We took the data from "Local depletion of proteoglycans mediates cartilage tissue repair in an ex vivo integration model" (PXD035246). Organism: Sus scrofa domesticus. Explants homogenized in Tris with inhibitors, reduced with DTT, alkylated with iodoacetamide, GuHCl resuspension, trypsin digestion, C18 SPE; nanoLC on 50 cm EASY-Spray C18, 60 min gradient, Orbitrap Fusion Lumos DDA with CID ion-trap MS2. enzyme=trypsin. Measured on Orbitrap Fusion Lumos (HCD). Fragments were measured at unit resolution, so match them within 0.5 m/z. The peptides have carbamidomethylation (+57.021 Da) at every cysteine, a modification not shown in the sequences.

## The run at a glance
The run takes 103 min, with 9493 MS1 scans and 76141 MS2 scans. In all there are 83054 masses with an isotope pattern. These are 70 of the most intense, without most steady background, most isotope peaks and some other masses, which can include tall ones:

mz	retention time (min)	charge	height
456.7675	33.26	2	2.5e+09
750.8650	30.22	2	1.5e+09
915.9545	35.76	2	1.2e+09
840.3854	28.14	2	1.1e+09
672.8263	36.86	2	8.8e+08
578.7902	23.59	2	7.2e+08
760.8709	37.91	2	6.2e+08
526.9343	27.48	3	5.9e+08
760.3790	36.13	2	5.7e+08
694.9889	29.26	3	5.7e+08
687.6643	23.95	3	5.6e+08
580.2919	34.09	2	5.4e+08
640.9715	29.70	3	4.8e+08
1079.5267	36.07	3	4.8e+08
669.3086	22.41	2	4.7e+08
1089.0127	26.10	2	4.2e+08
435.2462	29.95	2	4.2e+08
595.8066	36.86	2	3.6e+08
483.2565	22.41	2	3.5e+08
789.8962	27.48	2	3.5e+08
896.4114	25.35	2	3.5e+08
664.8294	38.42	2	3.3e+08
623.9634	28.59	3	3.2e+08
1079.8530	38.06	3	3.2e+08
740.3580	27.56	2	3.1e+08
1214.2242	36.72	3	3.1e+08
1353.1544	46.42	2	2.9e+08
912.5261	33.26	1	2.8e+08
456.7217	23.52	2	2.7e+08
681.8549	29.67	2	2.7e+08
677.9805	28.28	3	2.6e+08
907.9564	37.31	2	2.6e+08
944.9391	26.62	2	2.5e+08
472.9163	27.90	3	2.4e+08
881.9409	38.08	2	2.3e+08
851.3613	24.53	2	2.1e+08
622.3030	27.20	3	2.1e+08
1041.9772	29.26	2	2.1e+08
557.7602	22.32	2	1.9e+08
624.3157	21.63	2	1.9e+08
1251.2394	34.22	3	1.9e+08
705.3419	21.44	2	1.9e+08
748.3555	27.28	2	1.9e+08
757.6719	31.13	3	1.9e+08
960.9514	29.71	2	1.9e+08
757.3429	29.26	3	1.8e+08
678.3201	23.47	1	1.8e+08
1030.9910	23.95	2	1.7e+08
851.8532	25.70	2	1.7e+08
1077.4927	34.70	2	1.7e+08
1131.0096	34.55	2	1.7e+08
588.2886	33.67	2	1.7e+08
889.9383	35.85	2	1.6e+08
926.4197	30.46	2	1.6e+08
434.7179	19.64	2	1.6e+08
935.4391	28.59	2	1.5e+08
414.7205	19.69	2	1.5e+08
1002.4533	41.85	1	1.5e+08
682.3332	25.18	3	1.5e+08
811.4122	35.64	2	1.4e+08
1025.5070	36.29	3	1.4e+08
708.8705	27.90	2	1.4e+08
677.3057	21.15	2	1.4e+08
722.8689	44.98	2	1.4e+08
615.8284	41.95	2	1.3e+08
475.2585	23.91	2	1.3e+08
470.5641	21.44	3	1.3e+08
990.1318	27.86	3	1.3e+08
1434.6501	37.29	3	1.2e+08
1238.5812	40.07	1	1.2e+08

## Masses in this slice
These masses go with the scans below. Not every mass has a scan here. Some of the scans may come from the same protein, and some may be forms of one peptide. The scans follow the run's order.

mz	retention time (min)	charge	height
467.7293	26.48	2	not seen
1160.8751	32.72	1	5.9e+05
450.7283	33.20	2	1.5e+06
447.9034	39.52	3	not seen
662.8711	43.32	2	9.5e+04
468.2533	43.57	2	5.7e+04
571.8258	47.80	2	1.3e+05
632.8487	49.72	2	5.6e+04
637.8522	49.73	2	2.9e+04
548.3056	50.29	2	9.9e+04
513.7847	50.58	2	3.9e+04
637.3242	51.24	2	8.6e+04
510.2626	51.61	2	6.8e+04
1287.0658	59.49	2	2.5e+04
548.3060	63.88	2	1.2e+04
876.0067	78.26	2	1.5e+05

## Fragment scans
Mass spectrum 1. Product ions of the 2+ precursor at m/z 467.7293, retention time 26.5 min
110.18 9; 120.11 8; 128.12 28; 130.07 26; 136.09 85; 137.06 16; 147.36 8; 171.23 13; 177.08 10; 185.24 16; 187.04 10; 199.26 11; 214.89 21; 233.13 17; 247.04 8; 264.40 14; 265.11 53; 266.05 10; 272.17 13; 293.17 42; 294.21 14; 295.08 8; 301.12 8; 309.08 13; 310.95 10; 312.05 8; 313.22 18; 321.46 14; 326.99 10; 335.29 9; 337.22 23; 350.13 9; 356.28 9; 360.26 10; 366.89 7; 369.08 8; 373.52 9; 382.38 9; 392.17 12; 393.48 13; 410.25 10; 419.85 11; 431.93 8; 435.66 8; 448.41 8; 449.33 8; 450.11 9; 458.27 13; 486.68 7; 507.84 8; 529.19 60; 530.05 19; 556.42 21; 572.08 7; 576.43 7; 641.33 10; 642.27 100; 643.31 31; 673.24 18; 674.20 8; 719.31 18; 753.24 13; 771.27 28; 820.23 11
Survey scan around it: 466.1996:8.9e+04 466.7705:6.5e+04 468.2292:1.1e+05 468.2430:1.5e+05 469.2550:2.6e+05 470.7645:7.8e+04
Assigned peaks:
185.24,y1+ +R[Label:13C(6)15N(4)]
313.22,y2+ +Q
529.19,y4+ +SE
642.27,y5+ +I
771.27,y6+ +E
293.17,b2+ +YE
265.11,a2+
530.05,y4+ isotope
643.31,y5+ isotope
Best hit: YEISEQR[Label:13C(6)15N(4)] [near certain, 98%]

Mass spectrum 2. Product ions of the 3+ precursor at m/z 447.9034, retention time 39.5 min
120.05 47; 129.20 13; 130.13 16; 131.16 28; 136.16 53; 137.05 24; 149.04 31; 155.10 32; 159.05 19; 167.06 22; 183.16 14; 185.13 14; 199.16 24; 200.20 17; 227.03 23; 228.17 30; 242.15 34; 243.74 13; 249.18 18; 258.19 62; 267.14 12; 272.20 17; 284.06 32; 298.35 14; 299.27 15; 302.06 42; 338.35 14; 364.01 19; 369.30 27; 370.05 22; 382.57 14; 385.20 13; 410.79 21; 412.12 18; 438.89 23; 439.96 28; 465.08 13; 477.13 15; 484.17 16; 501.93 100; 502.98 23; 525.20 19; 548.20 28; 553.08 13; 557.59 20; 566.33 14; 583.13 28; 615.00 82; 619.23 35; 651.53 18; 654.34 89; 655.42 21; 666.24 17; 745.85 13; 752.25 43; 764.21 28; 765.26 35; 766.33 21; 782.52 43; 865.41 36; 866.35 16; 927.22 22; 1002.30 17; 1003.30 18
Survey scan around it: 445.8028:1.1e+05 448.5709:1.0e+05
Assigned peaks:
155.10,y1+ +K[Label:13C(6)15N(2)]
302.06,y2+ +F
465.08,y3+ +Y
752.25,y6+ +TDA
865.41,y7+ +L
1002.30,y8+ +H
501.93,y8++
566.33,y9++ +E
615.00,y10++ +P
477.13,b4+
284.06,y2-H2O+
183.16,a2+
120.05,immonium F
136.16,immonium Y
866.35,y7+ isotope
Best hit: IPEHLTDAYFK[Label:13C(6)15N(2)] [near certain, 99%]

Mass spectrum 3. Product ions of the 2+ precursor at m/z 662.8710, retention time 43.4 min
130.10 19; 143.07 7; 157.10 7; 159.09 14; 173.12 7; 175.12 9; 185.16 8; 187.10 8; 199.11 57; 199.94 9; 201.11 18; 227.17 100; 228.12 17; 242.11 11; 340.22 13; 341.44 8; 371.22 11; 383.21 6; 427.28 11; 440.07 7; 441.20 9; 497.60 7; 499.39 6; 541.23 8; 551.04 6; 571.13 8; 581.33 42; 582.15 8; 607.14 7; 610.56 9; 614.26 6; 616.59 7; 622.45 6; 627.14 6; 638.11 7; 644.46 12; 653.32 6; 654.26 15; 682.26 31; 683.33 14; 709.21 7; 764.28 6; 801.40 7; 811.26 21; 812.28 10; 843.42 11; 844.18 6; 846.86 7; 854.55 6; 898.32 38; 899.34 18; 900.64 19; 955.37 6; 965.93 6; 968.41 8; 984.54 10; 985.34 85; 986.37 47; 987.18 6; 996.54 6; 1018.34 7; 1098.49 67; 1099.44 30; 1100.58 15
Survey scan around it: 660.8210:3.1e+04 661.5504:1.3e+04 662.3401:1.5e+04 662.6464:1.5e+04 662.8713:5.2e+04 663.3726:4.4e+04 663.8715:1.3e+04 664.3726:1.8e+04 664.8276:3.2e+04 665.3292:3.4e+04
Assigned peaks:
185.16,y1+ +R[Label:13C(6)15N(4)]
242.11,y2+ +G
371.22,y3+ +E
581.33,y5+ +PI
682.26,y6+ +T
811.26,y7+ +E
898.32,y8+ +S
985.34,y9+ +S
1098.49,y10+ +L
227.17,b2+ +LL
340.22,b3+ +L
427.28,b4+ +S
968.41,y9-NH3+
199.11,a2+
582.15,y5+ isotope
683.33,y6+ isotope
812.28,y7+ isotope
899.34,y8+ isotope
986.37,y9+ isotope
1099.44,y10+ isotope
Best hit: LLLSSETPIEGR[Label:13C(6)15N(4)] [near certain, 99%]

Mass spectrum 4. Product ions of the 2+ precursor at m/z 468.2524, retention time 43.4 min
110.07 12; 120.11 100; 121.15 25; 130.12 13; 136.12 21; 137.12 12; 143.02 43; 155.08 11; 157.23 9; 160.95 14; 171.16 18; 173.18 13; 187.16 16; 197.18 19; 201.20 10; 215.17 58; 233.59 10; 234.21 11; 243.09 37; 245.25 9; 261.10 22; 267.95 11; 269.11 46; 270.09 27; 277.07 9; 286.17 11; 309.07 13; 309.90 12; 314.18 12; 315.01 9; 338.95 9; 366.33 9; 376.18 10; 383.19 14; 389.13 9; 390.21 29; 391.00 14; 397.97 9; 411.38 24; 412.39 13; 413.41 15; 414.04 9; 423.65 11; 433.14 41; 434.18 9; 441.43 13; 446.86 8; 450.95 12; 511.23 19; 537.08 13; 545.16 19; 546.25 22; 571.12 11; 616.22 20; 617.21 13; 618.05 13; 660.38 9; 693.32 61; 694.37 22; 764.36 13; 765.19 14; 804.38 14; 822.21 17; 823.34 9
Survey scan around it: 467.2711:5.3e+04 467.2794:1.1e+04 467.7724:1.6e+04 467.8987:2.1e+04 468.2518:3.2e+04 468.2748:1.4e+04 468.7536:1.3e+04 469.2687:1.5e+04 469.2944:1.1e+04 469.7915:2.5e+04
Assigned peaks:
155.08,y1+ +K[Label:13C(6)15N(2)]
270.09,y2+ +D
433.14,y3+ +Y
546.25,y4+ +L
693.32,y5+ +F
243.09,b2+ +LE
390.21,b3+ +F
804.38,y6-H2O+
215.17,a2+
120.11,immonium F
136.12,immonium Y
434.18,y3+ isotope
694.37,y5+ isotope
Best hit: LEFLYDK[Label:13C(6)15N(2)] [near certain, 99%]

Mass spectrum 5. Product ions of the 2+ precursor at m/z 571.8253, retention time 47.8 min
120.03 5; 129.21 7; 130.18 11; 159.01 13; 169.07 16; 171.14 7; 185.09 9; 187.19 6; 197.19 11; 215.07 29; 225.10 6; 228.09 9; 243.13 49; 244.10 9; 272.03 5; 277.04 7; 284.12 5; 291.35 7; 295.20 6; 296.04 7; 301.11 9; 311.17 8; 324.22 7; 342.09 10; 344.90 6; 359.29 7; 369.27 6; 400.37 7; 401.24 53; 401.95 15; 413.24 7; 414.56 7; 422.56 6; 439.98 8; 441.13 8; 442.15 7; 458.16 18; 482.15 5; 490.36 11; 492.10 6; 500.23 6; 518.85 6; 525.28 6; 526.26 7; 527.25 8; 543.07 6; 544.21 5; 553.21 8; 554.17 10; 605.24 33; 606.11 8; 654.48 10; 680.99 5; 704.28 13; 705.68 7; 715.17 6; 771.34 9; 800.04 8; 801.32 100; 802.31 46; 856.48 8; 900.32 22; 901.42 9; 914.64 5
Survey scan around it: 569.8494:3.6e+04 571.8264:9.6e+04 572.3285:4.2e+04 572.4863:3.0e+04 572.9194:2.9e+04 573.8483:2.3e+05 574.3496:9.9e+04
Assigned peaks:
185.09,y1+ +R[Label:13C(6)15N(4)]
272.03,y2+ +S
458.16,y4+ +VS
605.24,y5+ +F
704.28,y6+ +V
801.32,y7+ +P
401.24,y7++
900.32,y8+ +V
243.13,b2+ +EI
342.09,b3+ +V
441.13,y4-NH3+
225.10,b2-H2O+
324.22,b3-H2O+
215.07,a2+
120.03,immonium F
606.11,y5+ isotope
802.31,y7+ isotope
901.42,y8+ isotope
Best hit: EIVPVFVSSR[Label:13C(6)15N(4)] [near certain, 99%]

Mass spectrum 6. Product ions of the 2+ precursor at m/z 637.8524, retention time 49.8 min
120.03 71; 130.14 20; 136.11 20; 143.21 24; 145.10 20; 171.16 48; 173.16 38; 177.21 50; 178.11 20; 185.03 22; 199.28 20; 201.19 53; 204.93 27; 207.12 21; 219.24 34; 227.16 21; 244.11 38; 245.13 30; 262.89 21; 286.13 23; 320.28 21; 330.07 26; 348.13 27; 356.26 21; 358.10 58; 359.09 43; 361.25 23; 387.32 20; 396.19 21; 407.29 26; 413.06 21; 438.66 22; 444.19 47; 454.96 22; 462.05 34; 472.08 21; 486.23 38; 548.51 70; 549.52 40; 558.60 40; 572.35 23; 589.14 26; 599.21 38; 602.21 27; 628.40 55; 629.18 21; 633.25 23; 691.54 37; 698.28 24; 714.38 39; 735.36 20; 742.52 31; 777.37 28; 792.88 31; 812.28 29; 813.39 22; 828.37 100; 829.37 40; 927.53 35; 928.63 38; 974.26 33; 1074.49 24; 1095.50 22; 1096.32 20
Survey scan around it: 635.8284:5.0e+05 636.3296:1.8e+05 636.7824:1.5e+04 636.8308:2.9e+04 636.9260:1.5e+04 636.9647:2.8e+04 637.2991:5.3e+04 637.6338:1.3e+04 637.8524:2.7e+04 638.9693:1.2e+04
Assigned peaks:
185.03,y1+ +R[Label:13C(6)15N(4)]
286.13,y2+ +T
486.23,y4+ +TV
599.21,y5+ +L
714.38,y6+ +D
828.37,y7+ +N
927.53,y8+ +V
1074.49,y9+ +F
201.19,b2+ +LS
348.13,b3+ +F
330.07,b3-H2O+
173.16,a2+
320.28,a3+
120.03,immonium F
829.37,y7+ isotope
Best hit: LSFVNDLTVTR[Label:13C(6)15N(4)] [near certain, 99%]

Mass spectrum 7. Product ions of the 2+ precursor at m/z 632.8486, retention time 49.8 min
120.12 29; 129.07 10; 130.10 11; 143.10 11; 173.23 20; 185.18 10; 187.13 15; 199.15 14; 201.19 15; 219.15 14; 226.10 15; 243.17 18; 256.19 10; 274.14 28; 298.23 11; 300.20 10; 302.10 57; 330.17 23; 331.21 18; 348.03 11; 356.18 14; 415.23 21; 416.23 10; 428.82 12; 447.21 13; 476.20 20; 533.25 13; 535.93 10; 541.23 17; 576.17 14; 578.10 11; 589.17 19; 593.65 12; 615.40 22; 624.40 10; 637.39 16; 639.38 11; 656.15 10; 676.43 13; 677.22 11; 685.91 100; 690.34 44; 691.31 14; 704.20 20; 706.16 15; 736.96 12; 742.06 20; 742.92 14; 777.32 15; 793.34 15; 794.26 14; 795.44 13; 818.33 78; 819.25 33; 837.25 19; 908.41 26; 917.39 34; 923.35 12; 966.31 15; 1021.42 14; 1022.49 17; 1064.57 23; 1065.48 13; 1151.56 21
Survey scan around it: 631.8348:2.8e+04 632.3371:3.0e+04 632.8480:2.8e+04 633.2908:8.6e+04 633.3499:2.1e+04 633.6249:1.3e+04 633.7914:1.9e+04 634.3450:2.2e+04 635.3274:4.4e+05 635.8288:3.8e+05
Relative to scan 6, the neutral mass is about 10.01 Da lighter. The peaks in common include scan 6's b3+. Shifted by that mass: that scan's y4+ to 476.20, y5+ to 589.17, y6+ to 704.20, y7+ to 818.33, y8+ to 917.39.
Assigned peaks:
476.20,y4+
589.17,y5+ +L
704.20,y6+ +D
818.33,y7+ +N
917.39,y8+ +V
1064.57,y9+ +F
1151.56,y10+ +S
576.17,y10++
348.03,b3+ +LSF
447.21,b4+ +V
330.17,b3-H2O+
533.25,a5+ or y9++
120.12,immonium F
819.25,y7+ isotope
1065.48,y9+ isotope
Best hit: LSFVNDLTVTR [near certain, 99%]

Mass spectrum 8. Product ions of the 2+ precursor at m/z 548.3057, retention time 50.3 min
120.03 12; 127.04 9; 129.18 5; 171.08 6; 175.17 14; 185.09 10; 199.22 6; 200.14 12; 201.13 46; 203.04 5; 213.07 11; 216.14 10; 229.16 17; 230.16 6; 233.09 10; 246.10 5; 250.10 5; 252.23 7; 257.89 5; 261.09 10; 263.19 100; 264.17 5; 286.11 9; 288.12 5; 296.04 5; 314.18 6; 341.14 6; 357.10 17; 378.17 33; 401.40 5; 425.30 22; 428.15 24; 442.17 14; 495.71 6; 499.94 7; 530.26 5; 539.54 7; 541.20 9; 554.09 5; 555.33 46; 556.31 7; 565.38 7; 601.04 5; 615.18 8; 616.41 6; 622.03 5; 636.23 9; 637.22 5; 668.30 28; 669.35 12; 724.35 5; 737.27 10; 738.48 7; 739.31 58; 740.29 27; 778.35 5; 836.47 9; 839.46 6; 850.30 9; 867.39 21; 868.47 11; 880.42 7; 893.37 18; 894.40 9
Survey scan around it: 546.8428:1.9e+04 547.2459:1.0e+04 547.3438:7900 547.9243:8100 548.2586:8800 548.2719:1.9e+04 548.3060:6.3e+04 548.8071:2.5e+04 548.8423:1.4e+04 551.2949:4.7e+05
Assigned peaks:
185.09,y1+ +R[Label:13C(6)15N(4)]
314.18,y2+ +E
442.17,y3+ +Q
555.33,y4+ +L
668.30,y5+ +I
739.31,y6+ +A
867.39,y7+ +Q
229.16,b2+ +DL
357.10,b3+ +Q
428.15,b4+ +A
541.20,b5+ +I
296.04,y2-H2O+
636.23,b6-H2O+
893.37,b8-H2O+
201.13,a2+
556.31,y4+ isotope
669.35,y5+ isotope
740.29,y6+ isotope
868.47,y7+ isotope
Best hit: DLQAILQER[Label:13C(6)15N(4)] [near certain, 99%]

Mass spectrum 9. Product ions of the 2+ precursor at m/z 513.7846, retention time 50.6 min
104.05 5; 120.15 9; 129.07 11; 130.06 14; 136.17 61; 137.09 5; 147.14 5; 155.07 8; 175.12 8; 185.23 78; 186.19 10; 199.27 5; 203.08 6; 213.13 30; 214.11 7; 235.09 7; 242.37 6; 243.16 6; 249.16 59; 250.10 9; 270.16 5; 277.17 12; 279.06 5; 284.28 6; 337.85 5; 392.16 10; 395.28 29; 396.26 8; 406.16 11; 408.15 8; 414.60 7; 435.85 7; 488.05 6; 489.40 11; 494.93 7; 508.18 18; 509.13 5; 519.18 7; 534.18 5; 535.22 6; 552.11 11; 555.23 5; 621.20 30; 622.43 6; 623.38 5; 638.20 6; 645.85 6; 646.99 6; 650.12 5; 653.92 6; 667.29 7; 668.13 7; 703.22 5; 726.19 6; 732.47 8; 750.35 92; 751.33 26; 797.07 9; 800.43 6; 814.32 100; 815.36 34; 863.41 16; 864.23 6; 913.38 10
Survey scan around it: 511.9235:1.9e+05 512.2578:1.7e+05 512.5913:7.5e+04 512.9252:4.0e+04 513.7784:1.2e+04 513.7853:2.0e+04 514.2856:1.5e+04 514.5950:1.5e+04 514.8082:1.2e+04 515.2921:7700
Assigned peaks:
175.12,y1+ +R
395.28,y3+ +GY
508.18,y4+ +L
621.20,y5+ +L
750.35,y6+ +E
863.41,y7+ +L
277.17,b2+ +YL
406.16,b3+ +E
519.18,b4+ +L
732.47,y6-H2O+
249.16,a2+
396.26,y3+ isotope
509.13,y4+ isotope
751.33,y6+ isotope
864.23,y7+ isotope
Best hit: YLELLGYR [near certain, 99%]

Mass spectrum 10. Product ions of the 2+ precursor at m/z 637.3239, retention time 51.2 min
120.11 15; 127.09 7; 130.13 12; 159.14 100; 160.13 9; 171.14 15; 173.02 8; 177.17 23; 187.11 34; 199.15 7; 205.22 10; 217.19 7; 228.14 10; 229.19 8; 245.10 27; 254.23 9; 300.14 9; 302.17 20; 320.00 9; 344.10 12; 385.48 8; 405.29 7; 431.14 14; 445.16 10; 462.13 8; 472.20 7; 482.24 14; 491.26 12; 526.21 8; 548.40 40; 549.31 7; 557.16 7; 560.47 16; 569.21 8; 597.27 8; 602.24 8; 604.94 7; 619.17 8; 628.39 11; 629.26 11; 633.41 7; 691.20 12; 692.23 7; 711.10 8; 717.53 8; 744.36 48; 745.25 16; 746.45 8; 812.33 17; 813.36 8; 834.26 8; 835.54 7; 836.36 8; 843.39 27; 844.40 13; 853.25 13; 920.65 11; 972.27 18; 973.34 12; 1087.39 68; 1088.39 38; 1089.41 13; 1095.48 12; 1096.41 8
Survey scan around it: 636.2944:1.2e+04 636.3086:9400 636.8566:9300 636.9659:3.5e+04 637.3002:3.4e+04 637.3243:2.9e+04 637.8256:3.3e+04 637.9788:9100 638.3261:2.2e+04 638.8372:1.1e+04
Assigned peaks:
254.23,y2+ +VK[Label:13C(6)15N(2)]
482.24,y4+ +EV
597.27,y5+ +D
744.36,y6+ +F
843.39,y7+ +V
1087.39,y9+ +DE
187.11,b2+ +SV
302.17,b3+ +D
431.14,b4+ +E
159.14,a2+
628.39,parent-H2O++
120.11,immonium F
745.25,y6+ isotope
844.40,y7+ isotope
1088.39,y9+ isotope
Best hit: SVDEVFDEVVK[Label:13C(6)15N(2)] [near certain, 99%]

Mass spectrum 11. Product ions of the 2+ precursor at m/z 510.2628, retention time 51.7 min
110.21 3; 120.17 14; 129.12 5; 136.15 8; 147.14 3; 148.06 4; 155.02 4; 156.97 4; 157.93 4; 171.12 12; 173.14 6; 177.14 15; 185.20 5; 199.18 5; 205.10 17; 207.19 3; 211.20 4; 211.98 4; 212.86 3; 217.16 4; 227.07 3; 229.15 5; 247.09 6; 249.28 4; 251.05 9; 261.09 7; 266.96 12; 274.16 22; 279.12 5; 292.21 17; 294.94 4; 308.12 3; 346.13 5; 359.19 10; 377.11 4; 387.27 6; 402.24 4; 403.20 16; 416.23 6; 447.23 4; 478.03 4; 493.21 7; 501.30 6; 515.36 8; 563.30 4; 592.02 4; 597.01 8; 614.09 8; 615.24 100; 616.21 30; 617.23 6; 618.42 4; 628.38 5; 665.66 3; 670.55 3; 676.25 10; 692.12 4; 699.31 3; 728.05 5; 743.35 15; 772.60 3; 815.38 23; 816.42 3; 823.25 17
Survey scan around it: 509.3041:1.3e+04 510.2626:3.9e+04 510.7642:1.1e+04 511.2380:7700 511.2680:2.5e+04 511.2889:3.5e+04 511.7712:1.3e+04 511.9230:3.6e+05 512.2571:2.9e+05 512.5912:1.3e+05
Assigned peaks:
185.20,y1+ +R[Label:13C(6)15N(4)]
403.20,y3+ +AF
615.24,y5+ +PD
815.38,y7+ +SI
205.10,b2+ +GF
292.21,b3+ +S
274.16,b3-H2O+
387.27,b4-H2O+
177.14,a2+
120.17,immonium F
616.21,y5+ isotope
816.42,y7+ isotope
Best hit: GFSIPDAFR[Label:13C(6)15N(4)] [near certain, 99%]

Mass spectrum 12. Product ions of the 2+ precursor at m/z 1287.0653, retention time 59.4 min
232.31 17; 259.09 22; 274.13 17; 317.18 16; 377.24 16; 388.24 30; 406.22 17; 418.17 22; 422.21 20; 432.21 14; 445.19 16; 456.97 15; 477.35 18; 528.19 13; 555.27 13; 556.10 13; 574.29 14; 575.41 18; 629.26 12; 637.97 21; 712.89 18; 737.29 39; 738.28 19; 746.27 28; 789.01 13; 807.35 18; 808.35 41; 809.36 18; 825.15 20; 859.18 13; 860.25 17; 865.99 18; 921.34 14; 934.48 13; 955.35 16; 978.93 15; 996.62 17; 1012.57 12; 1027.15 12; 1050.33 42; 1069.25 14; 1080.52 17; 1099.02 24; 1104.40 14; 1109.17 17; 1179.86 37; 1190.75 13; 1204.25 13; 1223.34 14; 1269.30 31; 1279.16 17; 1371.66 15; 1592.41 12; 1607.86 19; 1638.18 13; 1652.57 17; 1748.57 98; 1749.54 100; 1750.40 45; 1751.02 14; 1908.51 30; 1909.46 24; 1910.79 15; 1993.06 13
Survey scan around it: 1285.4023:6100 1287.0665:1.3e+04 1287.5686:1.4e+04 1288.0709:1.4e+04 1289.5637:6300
Assigned peaks:
317.18,y3+ +VAK
445.19,y4+ +Q
574.29,y5+ +E
737.29,y6+ +Y
808.35,y7+ +A
921.34,y8+ +L
1050.33,y9+ +E
1748.57,y15+
1908.51,y16+ +C
259.09,b2+ +EE
406.22,b3+ +F
825.15,b7+
1652.57,b14+
865.99,y15-H2O++
388.24,b3-H2O+
807.35,b7-H2O+
738.28,y6+ isotope
809.36,y7+ isotope
1749.54,y15+ isotope
1909.46,y16+ isotope
Best hit: EEFASTCPDDEEIELAYEQVAK [near certain, 99%]

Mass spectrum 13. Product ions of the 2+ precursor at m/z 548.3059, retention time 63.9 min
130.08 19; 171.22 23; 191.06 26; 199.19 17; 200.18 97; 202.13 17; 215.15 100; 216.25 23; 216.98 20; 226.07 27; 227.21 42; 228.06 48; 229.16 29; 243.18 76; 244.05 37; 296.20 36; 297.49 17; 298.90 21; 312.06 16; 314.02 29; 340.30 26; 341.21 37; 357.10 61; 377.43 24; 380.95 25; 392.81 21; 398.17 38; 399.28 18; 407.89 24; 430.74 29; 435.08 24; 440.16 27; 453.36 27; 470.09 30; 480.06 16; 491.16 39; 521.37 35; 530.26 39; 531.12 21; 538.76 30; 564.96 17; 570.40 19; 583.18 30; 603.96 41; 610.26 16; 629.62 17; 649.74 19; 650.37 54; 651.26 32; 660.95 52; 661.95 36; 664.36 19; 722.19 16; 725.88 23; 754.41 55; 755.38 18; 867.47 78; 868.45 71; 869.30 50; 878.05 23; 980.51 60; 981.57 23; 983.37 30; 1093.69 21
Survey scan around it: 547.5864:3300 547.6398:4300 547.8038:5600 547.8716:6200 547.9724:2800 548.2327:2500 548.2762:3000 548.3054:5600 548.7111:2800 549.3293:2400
Assigned peaks:
314.02,y2+ +ER[Label:13C(6)15N(4)]
867.47,y7+
980.51,y8+ +L
491.16,y8++
357.10,b3+ +DLQ
340.30,b3-NH3+
981.57,y8+ isotope
Best hit: DLQAILQER[Label:13C(6)15N(4)] [toss-up, 45%] / LNLSHNQLR as its M+1 isotope [long shot, 5%] / anything else [toss-up, 50%]
More than one peptide fits the precursor and some of the fragments.

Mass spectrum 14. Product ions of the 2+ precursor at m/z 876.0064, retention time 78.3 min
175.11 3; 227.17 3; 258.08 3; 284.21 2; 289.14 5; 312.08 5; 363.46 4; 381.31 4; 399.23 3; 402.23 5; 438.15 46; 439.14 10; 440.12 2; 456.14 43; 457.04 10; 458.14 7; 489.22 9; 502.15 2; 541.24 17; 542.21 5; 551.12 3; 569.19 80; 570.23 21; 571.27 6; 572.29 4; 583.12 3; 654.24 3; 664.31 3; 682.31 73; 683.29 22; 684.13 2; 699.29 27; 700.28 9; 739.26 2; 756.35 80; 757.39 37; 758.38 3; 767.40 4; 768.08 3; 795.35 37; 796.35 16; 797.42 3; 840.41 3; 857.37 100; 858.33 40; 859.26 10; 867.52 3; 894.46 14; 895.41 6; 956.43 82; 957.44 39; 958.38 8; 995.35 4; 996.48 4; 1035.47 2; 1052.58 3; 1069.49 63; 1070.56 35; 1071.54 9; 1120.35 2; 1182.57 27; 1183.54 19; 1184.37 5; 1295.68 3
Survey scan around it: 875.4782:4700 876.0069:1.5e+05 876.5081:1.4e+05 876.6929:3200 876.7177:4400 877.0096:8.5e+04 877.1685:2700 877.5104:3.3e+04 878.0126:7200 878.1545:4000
Assigned peaks:
175.11,y1+ +R
289.14,y2+ +N
402.23,y3+ +L
489.22,y4+ +S
699.29,y6+ +PL
756.35,y7+ +G
857.37,y8+ +T
956.43,y9+ +V
1069.49,y10+ +L
1182.57,y11+ +L
1295.68,y12+ +L
312.08,b3+ +[Gln->pyro-Glu]-QLS
399.23,b4+ +S
456.14,b5+ +G
569.19,b6+ +L
682.31,b7+ +L
795.35,b8+ +L
894.46,b9+ +V
995.35,b10+ +T
739.26,y7-NH3+
840.41,y8-NH3+
438.15,b5-H2O+
551.12,b6-H2O+
664.31,b7-H2O+
1035.47,b11-NH3+
541.24,a6+
654.24,a7+
767.40,a8+
457.04,b5+ isotope
570.23,b6+ isotope
683.29,b7+ isotope
700.28,y6+ isotope
757.39,y7+ isotope
796.35,b8+ isotope
858.33,y8+ isotope
895.41,b9+ isotope
957.44,y9+ isotope
1070.56,y10+ isotope
1183.54,y11+ isotope
Best hit: [Gln->pyro-Glu]-QLSSGLLLVTGPLSLNR [near certain, 99%]

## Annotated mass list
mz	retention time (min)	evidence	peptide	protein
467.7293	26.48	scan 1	YEISEQR[Label:13C(6)15N(4)]	RPL6
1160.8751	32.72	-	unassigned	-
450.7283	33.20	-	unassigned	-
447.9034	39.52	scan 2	IPEHLTDAYFK[Label:13C(6)15N(2)]	RPL6
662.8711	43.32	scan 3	LLLSSETPIEGR[Label:13C(6)15N(4)]	APMAP
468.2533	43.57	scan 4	LEFLYDK[Label:13C(6)15N(2)]	SEC31A
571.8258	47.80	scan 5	EIVPVFVSSR[Label:13C(6)15N(4)]	ACAT2
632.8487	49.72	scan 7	LSFVNDLTVTR	APMAP
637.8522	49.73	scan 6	LSFVNDLTVTR[Label:13C(6)15N(4)]	APMAP
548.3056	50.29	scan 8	DLQAILQER[Label:13C(6)15N(4)]	DHX9
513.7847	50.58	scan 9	YLELLGYR	SEC31A
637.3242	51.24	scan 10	SVDEVFDEVVK[Label:13C(6)15N(2)]	CMPK1
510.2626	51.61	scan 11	GFSIPDAFR[Label:13C(6)15N(4)]	CLIC1
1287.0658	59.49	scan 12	EEFASTCPDDEEIELAYEQVAK	CLIC1
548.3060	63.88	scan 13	DLQAILQER[Label:13C(6)15N(4)] (only a guess)	DHX9, if the peptide is right
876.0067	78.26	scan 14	[Gln->pyro-Glu]-QLSSGLLLVTGPLSLNR	RPL6

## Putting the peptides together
- Scans 1, 2 and 14: 3 peptides of Large ribosomal subunit protein eL6 (RPL6, Q2YGT9). These scans cover residues 163-179, 204-214 and 236-242 of its 284 residues.
- Scans 3, 6 and 7: 2 peptides of Adipocyte plasma membrane-associated protein (APMAP, A0A287A6K7). These scans cover residues 390-401 and 403-413 of its 622 residues.
- Scans 4 and 9: 2 peptides of Protein transport protein Sec31A (SEC31A, A0A4X1TIM3). These scans cover residues 490-497 and 1194-1200 of its 1264 residues.
- Scans 11 and 12: 2 peptides of Chloride intracellular channel protein (CLIC1, A0A0B8S0A2). These scans cover residues 196-204 and 217-238 of its 241 residues.